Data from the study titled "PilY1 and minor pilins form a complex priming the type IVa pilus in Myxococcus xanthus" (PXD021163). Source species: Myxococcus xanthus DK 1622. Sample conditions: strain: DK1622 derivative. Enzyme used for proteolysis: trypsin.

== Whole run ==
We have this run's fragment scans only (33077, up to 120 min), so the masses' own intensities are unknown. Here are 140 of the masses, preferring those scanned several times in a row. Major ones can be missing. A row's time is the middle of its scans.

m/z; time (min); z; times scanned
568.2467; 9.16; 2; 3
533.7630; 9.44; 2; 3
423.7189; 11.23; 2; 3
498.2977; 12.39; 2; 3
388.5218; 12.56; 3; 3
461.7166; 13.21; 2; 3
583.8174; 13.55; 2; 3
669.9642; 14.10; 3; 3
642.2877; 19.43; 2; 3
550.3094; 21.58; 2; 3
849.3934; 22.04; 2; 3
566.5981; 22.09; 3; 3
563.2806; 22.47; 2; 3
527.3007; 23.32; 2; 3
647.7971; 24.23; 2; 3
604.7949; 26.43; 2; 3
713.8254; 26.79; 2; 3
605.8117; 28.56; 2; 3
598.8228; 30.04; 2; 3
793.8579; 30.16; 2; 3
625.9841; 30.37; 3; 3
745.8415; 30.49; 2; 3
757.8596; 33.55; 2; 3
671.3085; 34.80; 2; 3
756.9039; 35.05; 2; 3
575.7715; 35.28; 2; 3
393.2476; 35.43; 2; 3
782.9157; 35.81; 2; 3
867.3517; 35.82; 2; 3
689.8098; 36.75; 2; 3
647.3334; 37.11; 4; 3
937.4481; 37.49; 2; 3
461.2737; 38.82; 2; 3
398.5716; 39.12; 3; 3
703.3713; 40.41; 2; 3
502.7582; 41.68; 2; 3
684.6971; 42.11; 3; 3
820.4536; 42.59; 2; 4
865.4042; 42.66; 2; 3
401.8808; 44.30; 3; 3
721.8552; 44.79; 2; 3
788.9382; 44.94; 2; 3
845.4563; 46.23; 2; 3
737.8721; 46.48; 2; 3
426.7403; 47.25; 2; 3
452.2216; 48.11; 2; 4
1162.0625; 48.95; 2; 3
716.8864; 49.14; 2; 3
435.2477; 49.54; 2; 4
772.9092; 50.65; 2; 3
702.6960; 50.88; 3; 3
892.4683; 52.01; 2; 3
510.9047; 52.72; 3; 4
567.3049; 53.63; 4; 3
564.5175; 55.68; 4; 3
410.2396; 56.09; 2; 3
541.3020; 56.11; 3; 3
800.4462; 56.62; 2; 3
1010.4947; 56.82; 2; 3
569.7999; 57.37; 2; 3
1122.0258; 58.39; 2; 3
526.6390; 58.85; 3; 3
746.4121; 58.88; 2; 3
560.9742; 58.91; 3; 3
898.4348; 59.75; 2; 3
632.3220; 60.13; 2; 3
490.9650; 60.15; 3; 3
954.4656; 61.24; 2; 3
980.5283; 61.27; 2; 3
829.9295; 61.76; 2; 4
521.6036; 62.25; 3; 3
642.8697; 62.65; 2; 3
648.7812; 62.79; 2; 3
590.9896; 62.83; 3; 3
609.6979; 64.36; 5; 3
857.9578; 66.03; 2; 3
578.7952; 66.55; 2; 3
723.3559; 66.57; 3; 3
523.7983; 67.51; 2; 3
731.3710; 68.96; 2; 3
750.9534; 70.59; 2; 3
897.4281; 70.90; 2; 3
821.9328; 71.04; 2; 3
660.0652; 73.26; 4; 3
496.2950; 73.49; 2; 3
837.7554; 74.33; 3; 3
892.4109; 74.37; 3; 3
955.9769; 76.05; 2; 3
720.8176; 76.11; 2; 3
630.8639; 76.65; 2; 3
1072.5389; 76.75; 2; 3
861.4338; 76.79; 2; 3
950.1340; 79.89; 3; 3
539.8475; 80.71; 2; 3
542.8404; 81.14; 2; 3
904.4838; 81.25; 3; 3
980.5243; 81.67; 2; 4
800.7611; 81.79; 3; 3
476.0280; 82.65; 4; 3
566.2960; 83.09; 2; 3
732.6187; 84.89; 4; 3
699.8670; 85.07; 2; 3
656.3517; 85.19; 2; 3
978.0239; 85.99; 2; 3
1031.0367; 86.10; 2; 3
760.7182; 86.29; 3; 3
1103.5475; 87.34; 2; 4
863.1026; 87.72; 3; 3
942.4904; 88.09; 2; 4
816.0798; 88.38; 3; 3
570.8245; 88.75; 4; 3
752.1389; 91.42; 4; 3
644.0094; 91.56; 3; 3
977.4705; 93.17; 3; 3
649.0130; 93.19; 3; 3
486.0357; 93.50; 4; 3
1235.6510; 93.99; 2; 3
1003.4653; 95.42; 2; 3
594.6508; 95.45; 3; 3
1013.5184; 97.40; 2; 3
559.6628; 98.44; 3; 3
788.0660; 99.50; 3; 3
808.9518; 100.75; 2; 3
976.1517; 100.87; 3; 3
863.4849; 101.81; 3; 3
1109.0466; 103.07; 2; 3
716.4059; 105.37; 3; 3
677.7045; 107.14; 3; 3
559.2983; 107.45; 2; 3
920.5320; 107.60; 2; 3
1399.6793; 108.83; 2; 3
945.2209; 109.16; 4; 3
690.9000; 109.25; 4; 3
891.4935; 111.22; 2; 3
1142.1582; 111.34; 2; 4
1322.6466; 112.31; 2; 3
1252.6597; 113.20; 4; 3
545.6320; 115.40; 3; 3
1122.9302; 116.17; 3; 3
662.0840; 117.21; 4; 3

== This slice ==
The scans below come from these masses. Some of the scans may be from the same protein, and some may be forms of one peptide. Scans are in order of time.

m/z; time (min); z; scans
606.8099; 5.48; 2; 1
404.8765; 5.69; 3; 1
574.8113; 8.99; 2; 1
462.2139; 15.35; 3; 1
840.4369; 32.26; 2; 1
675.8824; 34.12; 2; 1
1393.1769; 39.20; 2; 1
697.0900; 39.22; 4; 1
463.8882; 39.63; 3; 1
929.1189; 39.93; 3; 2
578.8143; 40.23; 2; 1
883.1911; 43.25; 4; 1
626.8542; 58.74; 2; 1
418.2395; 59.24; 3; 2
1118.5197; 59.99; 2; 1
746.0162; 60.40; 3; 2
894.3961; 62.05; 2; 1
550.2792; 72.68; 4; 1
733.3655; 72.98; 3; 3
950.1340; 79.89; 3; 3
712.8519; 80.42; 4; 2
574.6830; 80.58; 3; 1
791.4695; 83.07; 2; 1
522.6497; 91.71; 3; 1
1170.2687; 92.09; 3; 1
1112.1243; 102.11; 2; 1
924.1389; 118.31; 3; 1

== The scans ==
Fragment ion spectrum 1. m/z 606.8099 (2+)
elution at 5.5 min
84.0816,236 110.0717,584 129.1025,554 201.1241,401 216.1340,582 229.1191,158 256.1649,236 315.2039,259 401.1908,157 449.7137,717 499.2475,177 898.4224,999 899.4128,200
Proposed sequence: SKVPHMDKDR
Conf.: very likely, 90%
Runners-up: -
From: Histidine ammonia-lyase (hutH, Q1D6R1)
Annotation:
  84.0816 Imm-K-NH3
  110.0717 Imm-H
  216.1340 b2
  315.2039 b3
  401.1908 y6(2+)
  449.7137 y7(2+)
  499.2475 y8(2+)
  898.4224 y7

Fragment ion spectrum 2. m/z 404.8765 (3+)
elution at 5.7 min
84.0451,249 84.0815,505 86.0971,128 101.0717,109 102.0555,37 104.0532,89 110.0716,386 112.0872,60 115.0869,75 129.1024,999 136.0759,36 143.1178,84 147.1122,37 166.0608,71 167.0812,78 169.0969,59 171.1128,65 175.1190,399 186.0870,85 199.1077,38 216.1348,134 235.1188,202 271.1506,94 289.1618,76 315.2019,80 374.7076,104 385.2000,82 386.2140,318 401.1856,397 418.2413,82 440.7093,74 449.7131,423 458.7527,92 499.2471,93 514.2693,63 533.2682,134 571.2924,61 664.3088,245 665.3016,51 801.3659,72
The same neutral mass as scan 1, in a different charge state and at about the same time. The peaks in common include scan 1's b2, b3, y6(2+), y7(2+) and y8(2+).
Proposed sequence: SKVPHMDKDR
Conf.: near certain, 99%
Runners-up: -
From: Histidine ammonia-lyase (hutH, Q1D6R1)
Annotation:
  84.0815 Imm-K-NH3
  104.0532 Imm-M
  110.0716 Imm-H
  112.0872 Imm-R-NH3
  175.1190 y1
  199.1077 b2-NH3
  216.1348 b2
  235.1188 internal PH
  315.2019 b3
  401.1856 y6(2+)
  418.2413 y3
  440.7093 y7-H2O(2+)
  449.7131 y7(2+)
  499.2471 y8(2+)
  533.2682 y4
  664.3088 y5
  801.3659 y6

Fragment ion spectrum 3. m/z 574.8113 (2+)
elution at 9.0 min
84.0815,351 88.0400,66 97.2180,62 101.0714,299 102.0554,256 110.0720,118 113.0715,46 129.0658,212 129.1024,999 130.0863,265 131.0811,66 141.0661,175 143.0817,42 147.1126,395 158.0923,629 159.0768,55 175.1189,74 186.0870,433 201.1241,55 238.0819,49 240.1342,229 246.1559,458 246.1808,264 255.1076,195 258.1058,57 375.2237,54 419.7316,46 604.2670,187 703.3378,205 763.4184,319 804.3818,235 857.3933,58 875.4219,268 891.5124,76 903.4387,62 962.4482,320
Proposed sequence: GAEKSTTVEVK
Conf.: near certain, 99%
Runners-up: -
From: Lipoprotein (MXAN_4900, Q1D2R6)
Annotation:
  84.0815 Imm-K-NH3
  101.0714 a2
  102.0554 Imm-E
  129.0658 b2
  129.1024 y1-H2O
  130.0863 y1-NH3
  147.1126 y1
  246.1808 y2
  258.1058 b3
  375.2237 y3
  763.4184 y7
  891.5124 y8
  903.4387 b9
Probable second peptide in the scan: NASATVNEDAR, 2+, precursor 574.27. Ions: y1 175.1189, b2 186.0870, y2 246.1559, y5 604.2670, y6 703.3378, y7 804.3818, y8 875.4219, y9 962.4482

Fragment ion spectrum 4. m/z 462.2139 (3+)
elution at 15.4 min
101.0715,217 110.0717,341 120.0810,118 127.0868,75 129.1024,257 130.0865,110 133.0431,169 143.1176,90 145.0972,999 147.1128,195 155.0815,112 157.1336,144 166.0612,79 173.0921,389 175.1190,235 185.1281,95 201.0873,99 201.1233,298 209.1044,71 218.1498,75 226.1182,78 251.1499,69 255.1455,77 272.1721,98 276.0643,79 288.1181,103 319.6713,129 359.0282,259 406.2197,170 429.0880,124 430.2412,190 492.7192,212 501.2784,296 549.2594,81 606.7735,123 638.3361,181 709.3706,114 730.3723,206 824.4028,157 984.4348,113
Proposed sequence: TADLC[+57.0215]DAHAGTPR
Conf.: near certain, 99%
Runners-up: -
From: 4-hydroxy-4-methyl-2-oxoglutarate aldolase (MXAN_0390, Q1DFB2)
Annotation:
  110.0717 Imm-H
  133.0431 Imm-C(cam)
  145.0972 a2
  155.0815 b2-H2O
  173.0921 b2
  175.1190 y1
  209.1044 internal AH
  255.1455 y2-NH3
  272.1721 y2
  276.0643 internal C[+57.0215]D
  288.1181 b3
  319.6713 y6(2+)
  430.2412 y4
  492.7192 y9(2+)
  501.2784 y5
  549.2594 y10(2+)
  606.7735 y11(2+)
  638.3361 y6
  709.3706 y7
  824.4028 y8
  984.4348 y9

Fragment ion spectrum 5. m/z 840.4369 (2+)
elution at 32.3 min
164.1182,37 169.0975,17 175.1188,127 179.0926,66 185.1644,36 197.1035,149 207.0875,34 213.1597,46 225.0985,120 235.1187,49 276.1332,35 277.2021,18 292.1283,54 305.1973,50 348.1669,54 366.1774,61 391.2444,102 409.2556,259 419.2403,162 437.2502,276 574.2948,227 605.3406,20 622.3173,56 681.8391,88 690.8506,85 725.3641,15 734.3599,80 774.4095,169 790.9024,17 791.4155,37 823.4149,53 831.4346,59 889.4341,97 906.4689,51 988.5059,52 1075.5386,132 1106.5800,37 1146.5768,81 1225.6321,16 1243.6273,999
Proposed sequence: VLSHPASVDSIPSSAGR
Conf.: near certain, 99%
Runners-up: -
From: Histidine ammonia-lyase (hutH, Q1D6R1)
Annotation:
  169.0975 internal PA
  175.1188 y1
  185.1644 a2
  197.1035 internal SH-CO
  207.0875 internal SH-H2O
  213.1597 b2
  225.0985 internal SH
  235.1187 internal HP
  409.2556 a4
  419.2403 b4-H2O
  437.2502 b4
  574.2948 y6
  605.3406 b6
  622.3173 y13(2+)
  681.8391 y14-H2O(2+)
  690.8506 y14(2+)
  725.3641 y15-H2O(2+)
  734.3599 y15(2+)
  774.4095 y8
  790.9024 y16(2+)
  831.4346 p-H2O(2+)
  889.4341 y9
  906.4689 b9
  988.5059 y10
  1075.5386 y11
  1106.5800 b11
  1146.5768 y12
  1243.6273 y13

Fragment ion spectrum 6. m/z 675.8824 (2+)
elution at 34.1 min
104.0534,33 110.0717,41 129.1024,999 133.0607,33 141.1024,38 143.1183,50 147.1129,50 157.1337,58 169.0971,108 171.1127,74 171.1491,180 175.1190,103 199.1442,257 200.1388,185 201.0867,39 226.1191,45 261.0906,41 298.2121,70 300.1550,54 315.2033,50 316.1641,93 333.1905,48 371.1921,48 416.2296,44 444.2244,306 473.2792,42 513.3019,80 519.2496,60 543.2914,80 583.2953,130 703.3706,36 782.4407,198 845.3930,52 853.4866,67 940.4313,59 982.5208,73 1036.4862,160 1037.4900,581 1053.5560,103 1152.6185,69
Proposed sequence: VVVAEAPTAPTPAK
Conf.: near certain, 99%
Runners-up: -
From: Adventurous gliding motility protein AgmI (agmI, Q1D6M7)
Annotation:
  129.1024 y1-H2O
  147.1129 y1
  171.1491 a2
  199.1442 b2
  200.1388 y2-H2O
  298.2121 b3
  300.1550 internal VAE
  315.2033 y3
  371.1921 internal VAEA
  513.3019 y5
  782.4407 y8
  853.4866 y9
  982.5208 y10
  1053.5560 y11
  1152.6185 y12

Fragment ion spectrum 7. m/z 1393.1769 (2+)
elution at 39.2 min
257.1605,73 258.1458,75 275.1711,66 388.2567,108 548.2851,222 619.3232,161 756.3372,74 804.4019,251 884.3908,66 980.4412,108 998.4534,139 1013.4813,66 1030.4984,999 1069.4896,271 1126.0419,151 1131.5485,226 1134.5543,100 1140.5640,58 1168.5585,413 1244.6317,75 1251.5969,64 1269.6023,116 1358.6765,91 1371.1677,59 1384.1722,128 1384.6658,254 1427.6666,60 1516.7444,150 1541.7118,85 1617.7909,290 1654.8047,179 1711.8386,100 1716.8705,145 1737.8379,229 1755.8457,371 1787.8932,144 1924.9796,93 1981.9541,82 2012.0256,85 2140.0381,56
Proposed sequence: TTVTDQGASHAVTGTNLTPEGQAC[+57.0215]IQK
Conf.: very likely, 95%
Runners-up: -
From: Lipoprotein (MXAN_4900, Q1D2R6)
Annotation:
  257.1605 y2-H2O
  258.1458 y2-NH3
  275.1711 y2
  388.2567 y3
  548.2851 y4
  619.3232 y5
  804.4019 y7
  980.4412 b10-H2O
  998.4534 b10
  1013.4813 y9-NH3
  1030.4984 y9
  1069.4896 b11
  1126.0419 y22-NH3(2+)
  1131.5485 y10
  1134.5543 y22(2+)
  1140.5640 a12
  1168.5585 b12
  1244.6317 y11
  1251.5969 b13-H2O
  1269.6023 b13
  1358.6765 y12
  1384.1722 p-H2O(2+)
  1384.6658 p-NH3(2+)
  1427.6666 b15
  1516.7444 y14
  1541.7118 b16
  1617.7909 y15
  1654.8047 b17
  1716.8705 y16
  1737.8379 b18-H2O
  1755.8457 b18
  1787.8932 y17
  1981.9541 b20
  2140.0381 y21

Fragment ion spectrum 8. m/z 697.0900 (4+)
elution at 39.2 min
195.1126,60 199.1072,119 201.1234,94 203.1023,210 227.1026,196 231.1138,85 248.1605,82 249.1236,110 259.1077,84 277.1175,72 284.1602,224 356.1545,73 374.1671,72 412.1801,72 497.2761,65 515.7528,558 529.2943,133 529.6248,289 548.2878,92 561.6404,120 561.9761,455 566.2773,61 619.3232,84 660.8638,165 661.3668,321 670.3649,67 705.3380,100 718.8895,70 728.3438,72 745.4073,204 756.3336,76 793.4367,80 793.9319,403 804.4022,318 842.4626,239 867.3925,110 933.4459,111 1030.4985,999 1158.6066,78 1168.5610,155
Proposed sequence: TTVTDQGASHAVTGTNLTPEGQAC[+57.0215]IQK
Conf.: toss-up, 45%
Runners-up: TTVTEQGGSHAVTGTNLTPEGQAC[+57.0215]IQK - toss-up, 45%
Different peptides fit this precursor.
From: Lipoprotein (MXAN_4900, Q1D2R6), if the peptide is right
Annotation for the first candidate:
  199.1072 internal TP
  201.1234 internal TV
  203.1023 b2
  227.1026 internal PE
  284.1602 b3-H2O
  374.1671 internal TGTN
  412.1801 internal PEGQ
  515.7528 y9(2+)
  548.2878 y4
  566.2773 y10(2+)
  619.3232 y5
  705.3380 b15-H2O(2+)
  804.4022 y7
  933.4459 y8
  1030.4985 y9
  1168.5610 b12

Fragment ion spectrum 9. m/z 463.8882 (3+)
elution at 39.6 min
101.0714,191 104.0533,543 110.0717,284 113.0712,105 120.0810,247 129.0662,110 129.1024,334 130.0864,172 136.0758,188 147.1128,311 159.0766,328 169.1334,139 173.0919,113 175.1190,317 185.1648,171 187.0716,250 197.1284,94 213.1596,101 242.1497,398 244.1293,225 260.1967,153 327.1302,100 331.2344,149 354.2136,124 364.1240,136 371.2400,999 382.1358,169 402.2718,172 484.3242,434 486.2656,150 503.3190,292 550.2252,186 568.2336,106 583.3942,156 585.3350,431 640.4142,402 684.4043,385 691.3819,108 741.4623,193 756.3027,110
Proposed sequence: EDHVSMGMTAALK
Conf.: near certain, 99%
Runners-up: -
From: Histidine ammonia-lyase (hutH, Q1D6R1)
Annotation:
  104.0533 Imm-M
  110.0717 Imm-H
  129.1024 y1-H2O
  130.0864 y1-NH3
  147.1128 y1
  244.1293 internal TAA
  260.1967 y2
  331.2344 y3
  364.1240 b3-H2O
  382.1358 b3
  402.2718 y4
  503.3190 y5
  550.2252 b5-H2O
  568.2336 b5
  691.3819 y7
  756.3027 b7
Probable second peptide in the scan: DATGVLPVR, 2+, precursor 464.27. Ions: y1 175.1190, b2 187.0716, y3 371.2400, y4 484.3242, y5 583.3942, y6 640.4142, y7 741.4623

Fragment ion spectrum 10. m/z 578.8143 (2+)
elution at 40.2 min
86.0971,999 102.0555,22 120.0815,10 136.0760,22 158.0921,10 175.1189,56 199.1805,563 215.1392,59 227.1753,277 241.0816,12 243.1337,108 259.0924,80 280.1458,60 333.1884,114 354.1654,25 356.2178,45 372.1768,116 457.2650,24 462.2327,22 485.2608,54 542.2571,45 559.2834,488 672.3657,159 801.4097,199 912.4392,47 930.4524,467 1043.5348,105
Proposed sequence: ILEELPEGTR
Conf.: near certain, 99%
Runners-up: -
From: Iron-chelator utilization protein (MXAN_3639, Q1D697)
Annotation:
  86.0971 Imm-L/I
  102.0555 Imm-E
  158.0921 y1-NH3
  175.1189 y1
  199.1805 a2
  215.1392 internal LE-CO
  227.1753 b2
  241.0816 internal EE-H2O
  243.1337 internal LE
  259.0924 internal EE
  280.1458 y5(2+)
  333.1884 y3
  354.1654 internal LEE-H2O
  356.2178 b3
  372.1768 internal LEE
  457.2650 a4
  462.2327 y4
  485.2608 b4
  542.2571 y5-NH3
  559.2834 y5
  672.3657 y6
  801.4097 y7
  912.4392 y8-H2O
  930.4524 y8
  1043.5348 y9

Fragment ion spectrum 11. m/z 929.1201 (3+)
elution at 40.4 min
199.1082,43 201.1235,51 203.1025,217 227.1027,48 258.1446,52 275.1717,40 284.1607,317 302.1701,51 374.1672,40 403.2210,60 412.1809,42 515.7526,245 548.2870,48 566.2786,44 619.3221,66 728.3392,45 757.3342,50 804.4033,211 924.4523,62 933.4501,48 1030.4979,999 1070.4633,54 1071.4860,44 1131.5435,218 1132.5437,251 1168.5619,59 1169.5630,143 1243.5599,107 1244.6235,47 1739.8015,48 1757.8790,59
Proposed sequence: TTVTEQGGSHAVTGTNLTPEGQAC[+57.0215]IQK
Conf.: toss-up, 50%
Runners-up: TTVTDQGASHAVTGTNLTPEGQAC[+57.0215]IQK - toss-up, 40%
Different peptides fit this precursor.
From: a variant or close relative of Lipoprotein (MXAN_4900, Q1D2R6), if the peptide is right
Annotation for the first candidate:
  199.1082 internal TP
  201.1235 internal TV
  203.1025 b2
  227.1027 internal PE
  258.1446 y2-NH3
  275.1717 y2
  284.1607 b3-H2O
  302.1701 b3
  374.1672 internal TGTN
  403.2210 b4
  412.1809 internal PEGQ
  515.7526 y9(2+)
  548.2870 y4
  566.2786 y10(2+)
  619.3221 y5
  757.3342 b8-NH3
  804.4033 y7
  933.4501 y8
  1030.4979 y9
  1131.5435 y10
  1132.5437 y10 13C
  1168.5619 b12
  1244.6235 y11

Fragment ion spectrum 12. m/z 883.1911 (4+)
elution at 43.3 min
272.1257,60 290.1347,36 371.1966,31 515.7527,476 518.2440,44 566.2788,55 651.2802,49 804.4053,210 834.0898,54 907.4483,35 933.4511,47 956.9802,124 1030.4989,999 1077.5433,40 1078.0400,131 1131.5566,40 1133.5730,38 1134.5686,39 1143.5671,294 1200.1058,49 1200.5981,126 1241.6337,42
Relative to scan 7, this peptide measures about 744.40 Da heavier. Recurring here: that scan's y7, y9, y10 and y22(2+).
Proposed sequence: STTVEVKTTVTDQGASHAVTGTNLTPEGQAC[+57.0215]IQK
Conf.: toss-up, 55%
Runners-up: STTVEVKTTVTEQGGSHAVTGTNLTPEGQAC[+57.0215]IQK - long shot, 30%
Different peptides fit this precursor.
From: Lipoprotein (MXAN_4900, Q1D2R6), if the peptide is right
Annotation for the first candidate:
  272.1257 b3-H2O
  290.1347 b3
  371.1966 b4-H2O
  515.7527 y9(2+)
  518.2440 b5
  566.2788 y10(2+)
  804.4053 y7
  834.0898 b25(3+)
  907.4483 b18(2+)
  933.4511 y8
  956.9802 b19(2+)
  1030.4989 y9
  1077.5433 b22-H2O(2+)
  1078.0400 b22-NH3(2+)
  1131.5566 y10
  1134.5686 y22(2+)
  1143.5671 b23(2+)
  1200.1058 b24(2+)
  1200.5981 b24(2+) 13C
  1241.6337 b25-H2O(2+)

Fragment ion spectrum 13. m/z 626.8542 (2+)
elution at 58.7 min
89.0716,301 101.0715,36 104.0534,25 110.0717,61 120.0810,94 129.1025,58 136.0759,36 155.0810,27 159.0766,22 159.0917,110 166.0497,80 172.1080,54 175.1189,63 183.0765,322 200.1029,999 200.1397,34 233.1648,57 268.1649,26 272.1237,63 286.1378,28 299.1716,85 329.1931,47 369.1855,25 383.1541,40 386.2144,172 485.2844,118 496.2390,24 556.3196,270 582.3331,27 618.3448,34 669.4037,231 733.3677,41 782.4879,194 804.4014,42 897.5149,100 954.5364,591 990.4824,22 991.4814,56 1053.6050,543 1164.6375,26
Proposed sequence: AQVGDLLAVGGPR
Conf.: near certain, 99%
Runners-up: -
From: Iron-chelator utilization protein (MXAN_3639, Q1D697)
Annotation:
  101.0715 Imm-Q
  155.0810 internal GP
  172.1080 a2
  175.1189 y1
  183.0765 b2-NH3
  200.1029 b2
  272.1237 internal VGD
  286.1378 internal GDL
  299.1716 b3
  329.1931 y3
  369.1855 y4-NH3
  386.2144 y4
  485.2844 y5
  556.3196 y6
  582.3331 y12-H2O(2+)
  618.3448 p-NH3(2+)
  669.4037 y7
  782.4879 y8
  897.5149 y9
  954.5364 y10
  1053.6050 y11
  1164.6375 y12-NH3

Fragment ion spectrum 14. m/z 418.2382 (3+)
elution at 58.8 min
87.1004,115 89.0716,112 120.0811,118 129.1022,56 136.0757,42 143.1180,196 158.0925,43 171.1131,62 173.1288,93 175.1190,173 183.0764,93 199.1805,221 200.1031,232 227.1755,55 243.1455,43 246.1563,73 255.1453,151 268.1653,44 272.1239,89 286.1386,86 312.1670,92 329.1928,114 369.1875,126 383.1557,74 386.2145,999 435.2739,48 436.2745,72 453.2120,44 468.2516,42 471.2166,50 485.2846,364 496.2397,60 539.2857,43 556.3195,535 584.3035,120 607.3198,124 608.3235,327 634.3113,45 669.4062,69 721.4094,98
Same neutral mass as scan 13, in a different charge state and at about the same time. Shared peaks include that scan's b2, y1, y3, y4, y5, y6 and y7.
Proposed sequence: AQVGDLLAVGGPR
Conf.: near certain, 99%
Runners-up: -
From: Iron-chelator utilization protein (MXAN_3639, Q1D697)
Annotation:
  143.1180 internal AV-CO
  158.0925 y1-NH3
  171.1131 internal AV
  175.1190 y1
  183.0764 b2-NH3
  199.1805 internal LL-CO
  200.1031 b2
  227.1755 internal LL
  243.1455 y5(2+)
  255.1453 y2-NH3
  272.1239 internal VGD
  286.1386 internal GDL
  312.1670 y3-NH3
  329.1928 y3
  369.1875 y4-NH3
  386.2145 y4
  453.2120 b5-H2O
  468.2516 y5-NH3
  471.2166 b5
  485.2846 y5
  556.3195 y6
  584.3035 b6
  669.4062 y7

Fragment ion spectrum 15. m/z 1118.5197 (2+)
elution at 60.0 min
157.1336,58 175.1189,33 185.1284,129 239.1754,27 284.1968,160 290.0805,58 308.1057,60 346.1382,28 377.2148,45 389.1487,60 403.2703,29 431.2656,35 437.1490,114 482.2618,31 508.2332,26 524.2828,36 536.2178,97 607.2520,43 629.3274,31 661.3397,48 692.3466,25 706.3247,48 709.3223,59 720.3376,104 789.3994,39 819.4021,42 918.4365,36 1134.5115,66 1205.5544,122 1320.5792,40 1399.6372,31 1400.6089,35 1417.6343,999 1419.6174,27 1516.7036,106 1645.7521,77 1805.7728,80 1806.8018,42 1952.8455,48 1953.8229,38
Proposed sequence: AIVFC[+57.0215]EVPDASEEQHFTTR
Conf.: near certain, 99%
Runners-up: -
From: Iron-chelator utilization protein (MXAN_3639, Q1D697)
Annotation:
  157.1336 a2
  175.1189 y1
  185.1284 b2
  284.1968 b3
  290.0805 internal C[+57.0215]E
  308.1057 internal FC[+57.0215]
  377.2148 y3
  389.1487 internal C[+57.0215]EV
  403.2703 a4
  431.2656 b4
  437.1490 internal FC[+57.0215]E
  524.2828 y4
  536.2178 internal VFC[+57.0215]E
  661.3397 y5
  692.3466 a6
  709.3223 y12(2+)
  720.3376 b6
  789.3994 y6
  819.4021 b7
  918.4365 y7
  1134.5115 y9
  1205.5544 y10
  1320.5792 y11
  1400.6089 y12-NH3
  1417.6343 y12
  1516.7036 y13
  1645.7521 y14
  1805.7728 y15
  1952.8455 y16

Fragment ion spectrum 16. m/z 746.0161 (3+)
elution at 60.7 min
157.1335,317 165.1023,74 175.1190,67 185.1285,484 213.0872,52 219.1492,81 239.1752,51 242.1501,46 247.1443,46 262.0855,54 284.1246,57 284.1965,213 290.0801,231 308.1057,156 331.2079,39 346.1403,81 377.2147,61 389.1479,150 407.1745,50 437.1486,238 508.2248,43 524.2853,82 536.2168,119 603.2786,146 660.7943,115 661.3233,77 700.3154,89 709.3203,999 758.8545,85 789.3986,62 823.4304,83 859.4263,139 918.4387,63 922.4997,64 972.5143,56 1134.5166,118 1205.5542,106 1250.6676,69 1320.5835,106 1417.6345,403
Same neutral mass as scan 15, at another charge. The peaks in common include scan 15's y4, y6, y7, y9, y10, y11, y12 and y12(2+).
Proposed sequence: AIVFC[+57.0215]EVPDASEEQHFTTR
Conf.: near certain, 99%
Runners-up: -
From: Iron-chelator utilization protein (MXAN_3639, Q1D697)
Annotation:
  157.1335 a2
  175.1190 y1
  185.1285 b2
  213.0872 internal PD
  219.1492 internal VF-CO
  247.1443 internal VF
  262.0855 internal C[+57.0215]E-CO
  284.1246 internal PDA
  284.1965 b3
  290.0801 internal C[+57.0215]E
  308.1057 internal FC[+57.0215]
  377.2147 y3
  389.1479 internal C[+57.0215]EV
  407.1745 internal VFC[+57.0215]
  437.1486 internal FC[+57.0215]E
  524.2853 y4
  536.2168 internal VFC[+57.0215]E
  603.2786 y10(2+)
  660.7943 y11(2+)
  700.3154 y12-H2O(2+)
  709.3203 y12(2+)
  758.8545 y13(2+)
  789.3986 y6
  918.4387 y7
  1134.5166 y9
  1205.5542 y10
  1320.5835 y11
  1417.6345 y12

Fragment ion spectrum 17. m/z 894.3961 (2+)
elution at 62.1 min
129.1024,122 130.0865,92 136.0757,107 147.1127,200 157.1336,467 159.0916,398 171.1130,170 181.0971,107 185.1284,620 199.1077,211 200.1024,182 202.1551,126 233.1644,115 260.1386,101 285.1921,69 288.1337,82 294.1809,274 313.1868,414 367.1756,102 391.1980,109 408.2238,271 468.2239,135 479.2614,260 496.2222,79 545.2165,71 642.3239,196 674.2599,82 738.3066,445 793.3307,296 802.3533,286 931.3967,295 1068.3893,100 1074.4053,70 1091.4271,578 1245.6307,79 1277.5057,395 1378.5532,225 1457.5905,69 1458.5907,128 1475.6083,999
Proposed sequence: LAQPTWC[+57.0215]EC[+57.0215]YANFK
Conf.: near certain, 99%
Runners-up: -
From: Lipoprotein (MXAN_4900, Q1D2R6)
Annotation:
  129.1024 y1-H2O
  130.0865 y1-NH3
  136.0757 Imm-Y
  147.1127 y1
  157.1336 a2
  159.0916 Imm-W
  171.1130 internal PT-CO
  181.0971 internal PT-H2O
  185.1284 b2
  199.1077 internal PT
  200.1024 internal AQ
  260.1386 internal TW-CO
  285.1921 a3
  288.1337 internal TW
  294.1809 y2
  313.1868 b3
  391.1980 y3-NH3
  408.2238 y3
  479.2614 y4
  496.2222 internal YANF
  545.2165 internal PTWC[+57.0215]
  642.3239 y5
  674.2599 internal PTWC[+57.0215]E
  738.3066 y11(2+)
  793.3307 y12-H2O(2+)
  802.3533 y6
  931.3967 y7
  1074.4053 y8-NH3
  1091.4271 y8
  1277.5057 y9
  1378.5532 y10
  1457.5905 y11-H2O
  1458.5907 y11-NH3
  1475.6083 y11

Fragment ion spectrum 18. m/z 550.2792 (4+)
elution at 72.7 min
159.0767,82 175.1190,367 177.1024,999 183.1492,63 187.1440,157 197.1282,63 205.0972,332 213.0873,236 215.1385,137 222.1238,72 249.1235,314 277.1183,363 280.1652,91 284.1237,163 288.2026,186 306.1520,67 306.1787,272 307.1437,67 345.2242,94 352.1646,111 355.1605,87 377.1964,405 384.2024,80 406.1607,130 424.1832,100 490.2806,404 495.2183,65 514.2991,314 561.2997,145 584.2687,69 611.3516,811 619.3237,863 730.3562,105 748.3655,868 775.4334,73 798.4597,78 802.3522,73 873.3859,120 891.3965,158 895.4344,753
Proposed sequence: FVHFDSSAPDAASAALPPELR
Conf.: very likely, 90%
Runners-up: -
From: Lipoprotein (MXAN_4900, Q1D2R6)
Annotation:
  175.1190 y1
  284.1237 internal APD
  288.2026 y2
  306.1787 y5(2+)
  355.1605 internal APDA
  384.2024 b3
  514.2991 y4
  611.3516 y5
  802.3522 b7-H2O
  873.3859 b8-H2O
  891.3965 b8
Probable second peptide in the scan: GFFEEIAMR, 2+, precursor 550.27. Ions: b2 205.0972, b3 352.1646, y3 377.1964, y4 490.2806, y5 619.3237, y6 748.3655, y7 895.4344

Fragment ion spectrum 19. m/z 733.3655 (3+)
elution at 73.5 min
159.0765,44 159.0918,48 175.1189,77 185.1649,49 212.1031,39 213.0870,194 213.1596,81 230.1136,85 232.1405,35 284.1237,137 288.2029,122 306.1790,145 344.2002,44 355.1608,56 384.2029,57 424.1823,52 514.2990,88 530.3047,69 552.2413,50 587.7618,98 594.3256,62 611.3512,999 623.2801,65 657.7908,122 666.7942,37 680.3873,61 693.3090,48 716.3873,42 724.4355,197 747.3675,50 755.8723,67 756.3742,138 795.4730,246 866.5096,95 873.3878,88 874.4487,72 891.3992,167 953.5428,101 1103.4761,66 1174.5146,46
The same neutral mass as scan 18, in a different charge state. Shared peaks include that scan's b3, b8, y1, y2, y4, y5 and y5(2+).
Proposed sequence: FVHFDSSAPDAASAALPPELR
Conf.: near certain, 99%
Runners-up: -
From: Lipoprotein (MXAN_4900, Q1D2R6)
Annotation:
  159.0765 internal SA
  175.1189 y1
  212.1031 internal AAS-H2O
  213.0870 internal PD
  230.1136 internal AAS
  284.1237 internal APD
  288.2029 y2
  306.1790 y5(2+)
  355.1608 internal APDA
  384.2029 b3
  514.2990 y4
  552.2413 b10(2+)
  587.7618 b11(2+)
  594.3256 y5-NH3
  611.3512 y5
  623.2801 b12(2+)
  657.7908 b13-H2O(2+)
  666.7942 b13(2+)
  693.3090 b14-H2O(2+)
  724.4355 y6
  795.4730 y7
  866.5096 y8
  873.3878 b8-H2O
  891.3992 b8
  953.5428 y9
  1103.4761 b10
  1174.5146 b11

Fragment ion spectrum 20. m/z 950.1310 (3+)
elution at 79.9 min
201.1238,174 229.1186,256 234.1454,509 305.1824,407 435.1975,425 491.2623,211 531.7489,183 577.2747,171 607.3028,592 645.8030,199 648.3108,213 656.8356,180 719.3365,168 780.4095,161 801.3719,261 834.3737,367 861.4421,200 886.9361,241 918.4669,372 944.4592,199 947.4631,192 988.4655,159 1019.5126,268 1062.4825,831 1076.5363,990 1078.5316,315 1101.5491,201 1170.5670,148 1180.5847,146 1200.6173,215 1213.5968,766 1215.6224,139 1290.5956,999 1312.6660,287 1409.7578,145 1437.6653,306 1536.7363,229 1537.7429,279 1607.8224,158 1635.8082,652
Proposed sequence: RYDAAAGELDIDFVVHGTGPATTWASK
Conf.: near certain, 99%
Runners-up: -
From: Iron-chelator utilization protein (MXAN_3639, Q1D697)
Annotation:
  201.1238 internal LD-CO
  229.1186 internal LD
  234.1454 y2
  305.1824 y3
  435.1975 b3
  491.2623 y4
  531.7489 b10(2+)
  577.2747 b5
  607.3028 y12(2+)
  645.8030 b12(2+)
  648.3108 b6
  656.8356 y13(2+)
  719.3365 b13(2+)
  834.3737 b8
  861.4421 y8
  886.9361 b16(2+)
  918.4669 y9
  944.4592 p-NH3(3+)
  947.4631 b9
  1019.5126 y10
  1062.4825 b10
  1076.5363 y11
  1078.5316 b21(2+)
  1170.5670 b23-H2O(2+)
  1213.5968 y12
  1290.5956 b12
  1312.6660 y13
  1437.6653 b13
  1536.7363 b14
  1537.7429 b14 13C
  1635.8082 b15

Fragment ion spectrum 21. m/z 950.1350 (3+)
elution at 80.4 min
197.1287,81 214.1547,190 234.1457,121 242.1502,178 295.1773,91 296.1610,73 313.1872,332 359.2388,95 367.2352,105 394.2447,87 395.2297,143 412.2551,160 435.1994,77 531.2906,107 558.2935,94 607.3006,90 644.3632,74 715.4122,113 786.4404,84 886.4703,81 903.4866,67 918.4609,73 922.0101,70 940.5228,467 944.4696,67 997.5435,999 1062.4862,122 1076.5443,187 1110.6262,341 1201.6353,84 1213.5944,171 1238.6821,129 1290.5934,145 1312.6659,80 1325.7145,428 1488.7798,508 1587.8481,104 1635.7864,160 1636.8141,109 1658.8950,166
Same precursor as scan 20. Shared peaks include that scan's b12, b15, y2, y9, y11, y12, y12(2+) and y13.
Proposed sequence: RYDAAAGELDIDFVVHGTGPATTWASK
Conf.: very likely, 90%
Runners-up: -
From: Iron-chelator utilization protein (MXAN_3639, Q1D697)
Annotation:
  234.1457 y2
  435.1994 b3
  607.3006 y12(2+)
  918.4609 y9
  944.4696 p-NH3(3+)
  1062.4862 b10
  1076.5443 y11
  1213.5944 y12
  1290.5934 b12
  1312.6659 y13
  1635.7864 b15

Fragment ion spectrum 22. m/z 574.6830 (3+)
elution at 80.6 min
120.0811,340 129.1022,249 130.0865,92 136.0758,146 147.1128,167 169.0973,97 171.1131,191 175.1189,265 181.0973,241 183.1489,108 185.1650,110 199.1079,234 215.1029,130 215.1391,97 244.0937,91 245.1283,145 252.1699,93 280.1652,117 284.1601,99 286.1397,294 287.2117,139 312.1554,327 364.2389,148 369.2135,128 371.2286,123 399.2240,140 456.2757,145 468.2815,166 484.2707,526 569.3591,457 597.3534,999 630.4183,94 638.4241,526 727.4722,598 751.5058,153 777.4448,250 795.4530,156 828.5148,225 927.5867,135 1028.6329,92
Proposed sequence: RMPVIPTVTPTGLVLK
Conf.: near certain, 99%
Runners-up: -
From: Iron-chelator utilization protein (MXAN_3639, Q1D697)
Annotation:
  129.1022 y1-H2O
  130.0865 y1-NH3
  147.1128 y1
  364.2389 y7(2+)
  369.2135 internal PTGL
  371.2286 internal TGLV
  399.2240 internal PTVT
  456.2757 a4
  468.2815 internal PTGLV
  484.2707 b4
  569.3591 a5
  597.3534 b5
  630.4183 y6
  727.4722 y7
  777.4448 b7-H2O
  795.4530 b7
  828.5148 y8
  927.5867 y9
  1028.6329 y10

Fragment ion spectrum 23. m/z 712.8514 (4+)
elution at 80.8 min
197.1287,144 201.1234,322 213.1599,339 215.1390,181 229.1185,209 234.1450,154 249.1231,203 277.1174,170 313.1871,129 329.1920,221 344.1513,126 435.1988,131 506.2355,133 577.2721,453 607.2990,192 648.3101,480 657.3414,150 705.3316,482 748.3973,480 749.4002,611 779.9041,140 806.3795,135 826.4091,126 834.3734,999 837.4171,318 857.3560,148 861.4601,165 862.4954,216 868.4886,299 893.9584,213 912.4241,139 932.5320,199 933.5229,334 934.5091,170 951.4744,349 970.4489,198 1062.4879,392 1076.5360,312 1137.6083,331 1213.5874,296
Same neutral mass as scan 20, in a different charge state. Shared peaks include scan 20's b5, b6, b8, b10, y2, y11, y12 and y12(2+).
Proposed sequence: RYDAAAGELDIDFVVHGTGPATTWASK
Conf.: near certain, 99%
Runners-up: -
From: Iron-chelator utilization protein (MXAN_3639, Q1D697)
Annotation:
  201.1234 internal LD-CO
  229.1185 internal LD
  234.1450 y2
  435.1988 b3
  506.2355 b4
  577.2721 b5
  607.2990 y12(2+)
  648.3101 b6
  705.3316 b7
  779.9041 y15(2+)
  806.3795 a8
  834.3734 b8
  837.4171 y16(2+)
  893.9584 y17(2+)
  951.4744 y18(2+)
  1062.4879 b10
  1076.5360 y11
  1213.5874 y12

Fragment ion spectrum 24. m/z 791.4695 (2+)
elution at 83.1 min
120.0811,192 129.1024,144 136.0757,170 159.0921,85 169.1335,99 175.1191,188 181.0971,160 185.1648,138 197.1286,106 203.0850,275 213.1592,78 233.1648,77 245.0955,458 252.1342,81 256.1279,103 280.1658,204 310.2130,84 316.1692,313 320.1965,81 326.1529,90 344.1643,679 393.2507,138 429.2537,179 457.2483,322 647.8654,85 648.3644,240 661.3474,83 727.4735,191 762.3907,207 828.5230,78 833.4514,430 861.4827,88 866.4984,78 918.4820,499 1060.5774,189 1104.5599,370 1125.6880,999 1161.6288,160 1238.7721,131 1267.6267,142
Relative to scan 22, this peptide measures about 140.10 Da lighter. Recurring here: that scan's y7 and y8. Moved by the same mass: that scan's b4 to 344.1643 (b3 here), b5 to 457.2483 (b4 here).
Proposed sequence: M[+15.9949]PVIPTVTPTGLVLK
Conf.: very likely, 90%
Runners-up: -
From: Iron-chelator utilization protein (MXAN_3639, Q1D697)
Annotation:
  129.1024 y1-H2O
  181.0971 b2-CH4SO
  245.0955 b2
  256.1279 internal PTG
  280.1658 b3-CH4SO
  310.2130 internal PVI
  316.1692 a3
  326.1529 b3-H2O
  344.1643 b3
  393.2507 b4-CH4SO
  429.2537 a4
  457.2483 b4
  727.4735 y7
  828.5230 y8
  1125.6880 y11
  1238.7721 y12
Probable second peptide in the scan: MALYWGVTGMQVAR, 2+, precursor 791.89. Ions: y1 175.1191, b2 203.0850, y6 661.3474, y7 762.3907, y9 918.4820, y10 1104.5599, y11 1267.6267

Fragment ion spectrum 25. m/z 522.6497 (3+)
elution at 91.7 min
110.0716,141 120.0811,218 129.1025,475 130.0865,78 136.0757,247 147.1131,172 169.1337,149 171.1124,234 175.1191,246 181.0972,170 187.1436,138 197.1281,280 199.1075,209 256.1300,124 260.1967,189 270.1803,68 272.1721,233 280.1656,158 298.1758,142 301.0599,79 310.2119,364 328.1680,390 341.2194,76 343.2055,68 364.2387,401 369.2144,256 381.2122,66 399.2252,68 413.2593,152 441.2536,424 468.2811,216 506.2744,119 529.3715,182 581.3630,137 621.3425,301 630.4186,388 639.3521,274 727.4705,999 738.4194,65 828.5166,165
Compared with scan 24, this peptide measures about 16.00 Da lighter. Recurring here: scan 24's y7 and y8. Moved by the same mass: scan 24's b3 to 328.1680, b4 to 441.2536.
Proposed sequence: MPVIPTVTPTGLVLK
Conf.: near certain, 98%
Runners-up: -
From: Iron-chelator utilization protein (MXAN_3639, Q1D697)
Annotation:
  129.1025 y1-H2O
  130.0865 y1-NH3
  147.1131 y1
  169.1337 internal PV-CO
  171.1124 internal GL
  181.0972 internal PT-H2O
  197.1281 internal PV
  199.1075 internal PT
  256.1300 internal PTG
  260.1967 y2
  270.1803 internal GLV
  280.1656 internal PTV-H2O
  298.1758 internal PTV
  310.2119 internal PVI
  328.1680 b3
  364.2387 y7(2+)
  369.2144 internal PTGL
  399.2252 internal PTVT
  413.2593 a4
  441.2536 b4
  468.2811 internal PTGLV
  529.3715 y5
  581.3630 internal PTGLVL
  621.3425 b6-H2O
  630.4186 y6
  639.3521 b6
  727.4705 y7
  738.4194 b7
  828.5166 y8

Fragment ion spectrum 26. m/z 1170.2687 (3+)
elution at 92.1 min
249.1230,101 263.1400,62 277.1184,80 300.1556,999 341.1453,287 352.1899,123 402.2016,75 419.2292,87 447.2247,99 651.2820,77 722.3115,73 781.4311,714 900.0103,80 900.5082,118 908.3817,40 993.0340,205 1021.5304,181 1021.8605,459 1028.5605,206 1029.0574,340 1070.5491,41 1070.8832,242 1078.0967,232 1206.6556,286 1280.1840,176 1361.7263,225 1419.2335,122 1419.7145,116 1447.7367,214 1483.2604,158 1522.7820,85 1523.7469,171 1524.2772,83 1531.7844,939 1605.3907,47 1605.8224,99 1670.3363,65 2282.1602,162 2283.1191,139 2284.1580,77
Proposed sequence: GLEFPAGDYFAWVAGEAHTVRPIKDHLINER
Conf.: very likely, 90%
Runners-up: -
From: Iron-chelator utilization protein (MXAN_3639, Q1D697)
Annotation:
  249.1230 internal EF-CO
  277.1184 internal EF
  300.1556 b3
  341.1453 internal PAGD
  419.2292 a4
  447.2247 b4
  651.2820 internal PAGDYF
  781.4311 y6
  900.0103 y15(2+)
  900.5082 y15(2+) 13C
  993.0340 y17(2+)
  1028.5605 y18(2+)
  1029.0574 y18(2+) 13C
  1070.5491 y28(3+)
  1078.0967 y19(2+)
  1206.6556 y21(2+)
  1280.1840 y22(2+)
  1361.7263 y23(2+)
  1419.2335 y24(2+)
  1447.7367 y25(2+)
  1483.2604 y26(2+)
  1522.7820 y27-H2O(2+)
  1531.7844 y27(2+)

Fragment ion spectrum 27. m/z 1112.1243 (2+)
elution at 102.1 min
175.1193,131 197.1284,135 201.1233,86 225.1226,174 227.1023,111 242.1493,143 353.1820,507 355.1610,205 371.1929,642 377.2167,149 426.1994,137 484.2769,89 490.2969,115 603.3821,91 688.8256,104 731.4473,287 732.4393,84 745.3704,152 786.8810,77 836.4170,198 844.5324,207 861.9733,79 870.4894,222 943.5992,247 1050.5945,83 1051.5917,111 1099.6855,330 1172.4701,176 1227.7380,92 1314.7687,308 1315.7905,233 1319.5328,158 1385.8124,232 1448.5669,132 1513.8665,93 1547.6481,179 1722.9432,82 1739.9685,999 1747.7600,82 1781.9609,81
Proposed sequence: ELQLPEQASQGVVLGALLTTR
Conf.: near certain, 99%
Runners-up: -
From: Lipoprotein (MXAN_4900, Q1D2R6)
Annotation:
  175.1193 y1
  225.1226 b2-H2O
  227.1023 internal PE
  242.1493 internal LQ
  353.1820 b3-H2O
  355.1610 internal PEQ
  371.1929 b3
  377.2167 y3
  426.1994 internal PEQA
  484.2769 b4
  490.2969 y4
  603.3821 y5
  731.4473 y7
  844.5324 y8
  861.9733 y17-NH3(2+)
  870.4894 y17(2+)
  943.5992 y9
  1099.6855 y11
  1227.7380 y12
  1314.7687 y13
  1385.8124 y14
  1513.8665 y15
  1722.9432 y17-NH3
  1739.9685 y17

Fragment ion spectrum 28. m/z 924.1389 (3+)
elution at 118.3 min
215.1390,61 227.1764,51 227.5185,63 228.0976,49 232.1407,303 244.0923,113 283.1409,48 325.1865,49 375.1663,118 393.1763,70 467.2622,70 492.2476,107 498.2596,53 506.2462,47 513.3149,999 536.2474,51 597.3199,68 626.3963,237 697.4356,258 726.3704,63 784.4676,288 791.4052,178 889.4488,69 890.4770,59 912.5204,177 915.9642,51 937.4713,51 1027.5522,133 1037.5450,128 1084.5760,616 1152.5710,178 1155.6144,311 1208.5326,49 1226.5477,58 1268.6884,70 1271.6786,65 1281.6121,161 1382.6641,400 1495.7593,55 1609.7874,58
Proposed sequence: GSTFVAQDFSWYLLAGDQSALPAIGR
Conf.: very likely, 90%
Runners-up: -
From: Iron-chelator utilization protein (MXAN_3639, Q1D697)
Annotation:
  227.1764 internal LL
  228.0976 b3-H2O
  232.1407 y2
  244.0923 internal QD
  375.1663 b4-H2O
  393.1763 b4
  492.2476 b5
  513.3149 y5
  626.3963 y6
  697.4356 y7
  784.4676 y8
  912.5204 y9
  1027.5522 y10
  1084.5760 y11
  1155.6144 y12
  1208.5326 b11-H2O
  1226.5477 b11
  1268.6884 y13
Probable second peptide in the scan: APANLTEDFVAALTEMR, 2+, precursor 924.96. Ions: b5 467.2622, y4 536.2474, y7 791.4052, y8 890.4770, y9 1037.5450, y10 1152.5710, y11 1281.6121, y12 1382.6641, y14 1609.7874

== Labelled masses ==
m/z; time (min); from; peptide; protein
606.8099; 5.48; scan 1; SKVPHMDKDR; hutH
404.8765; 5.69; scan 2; SKVPHMDKDR; hutH
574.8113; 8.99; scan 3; GAEKSTTVEVK; Lipoprotein (Q1D2R6)
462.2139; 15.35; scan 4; TADLC[+57.0215]DAHAGTPR; 4-hydroxy-4-methyl-2-oxoglutarate aldolase (Q1DFB2)
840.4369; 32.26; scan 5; VLSHPASVDSIPSSAGR; hutH
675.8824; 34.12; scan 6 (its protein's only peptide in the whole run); VVVAEAPTAPTPAK; agmI (rests on one peptide)
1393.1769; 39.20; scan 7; TTVTDQGASHAVTGTNLTPEGQAC[+57.0215]IQK; Lipoprotein (Q1D2R6)
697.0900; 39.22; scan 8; TTVTDQGASHAVTGTNLTPEGQAC[+57.0215]IQK (only a guess); Lipoprotein (Q1D2R6), if the peptide is right
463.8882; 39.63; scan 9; EDHVSMGMTAALK; hutH
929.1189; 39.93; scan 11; TTVTEQGGSHAVTGTNLTPEGQAC[+57.0215]IQK (uncertain); a variant or close relative of Lipoprotein (Q1D2R6), if the peptide is right
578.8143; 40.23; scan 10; ILEELPEGTR; Iron-chelator utilization protein (Q1D697)
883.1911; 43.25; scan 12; STTVEVKTTVTDQGASHAVTGTNLTPEGQAC[+57.0215]IQK (uncertain); Lipoprotein (Q1D2R6), if the peptide is right
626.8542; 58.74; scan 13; AQVGDLLAVGGPR; Iron-chelator utilization protein (Q1D697)
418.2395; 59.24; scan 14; AQVGDLLAVGGPR; Iron-chelator utilization protein (Q1D697)
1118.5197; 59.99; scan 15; AIVFC[+57.0215]EVPDASEEQHFTTR; Iron-chelator utilization protein (Q1D697)
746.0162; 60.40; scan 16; AIVFC[+57.0215]EVPDASEEQHFTTR; Iron-chelator utilization protein (Q1D697)
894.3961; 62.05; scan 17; LAQPTWC[+57.0215]EC[+57.0215]YANFK; Lipoprotein (Q1D2R6)
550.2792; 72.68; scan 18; FVHFDSSAPDAASAALPPELR; Lipoprotein (Q1D2R6)
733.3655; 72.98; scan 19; FVHFDSSAPDAASAALPPELR; Lipoprotein (Q1D2R6)
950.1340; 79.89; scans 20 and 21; RYDAAAGELDIDFVVHGTGPATTWASK; Iron-chelator utilization protein (Q1D697)
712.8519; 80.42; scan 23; RYDAAAGELDIDFVVHGTGPATTWASK; Iron-chelator utilization protein (Q1D697)
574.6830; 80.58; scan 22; RMPVIPTVTPTGLVLK; Iron-chelator utilization protein (Q1D697)
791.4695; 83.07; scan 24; M[+15.9949]PVIPTVTPTGLVLK; Iron-chelator utilization protein (Q1D697)
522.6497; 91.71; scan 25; MPVIPTVTPTGLVLK; Iron-chelator utilization protein (Q1D697)
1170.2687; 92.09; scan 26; GLEFPAGDYFAWVAGEAHTVRPIKDHLINER; Iron-chelator utilization protein (Q1D697)
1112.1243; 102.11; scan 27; ELQLPEQASQGVVLGALLTTR; Lipoprotein (Q1D2R6)
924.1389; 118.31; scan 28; GSTFVAQDFSWYLLAGDQSALPAIGR; Iron-chelator utilization protein (Q1D697)

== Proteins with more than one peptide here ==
- Scans 1, 2, 5 and 9: 3 peptides of Histidine ammonia-lyase (hutH, Q1D6R1). These scans cover residues 399-428 and 472-481 of its 508 residues.
- Scans 3, 7, 17, 18, 19 and 27: 5 peptides of Lipoprotein (MXAN_4900, Q1D2R6). These scans cover residues 53-73, 87-124, 174-187 and 249-269 of its 397 residues. Scans 8, 11 and 12 may belong here too.
- Scans 10, 13, 14, 15, 16, 20, 21, 22, 23, 24, 25, 26 and 28: 8 peptides of Iron-chelator utilization protein (MXAN_3639, Q1D697). These scans cover residues 65-80, 95-189 and 216-246 of its 271 residues.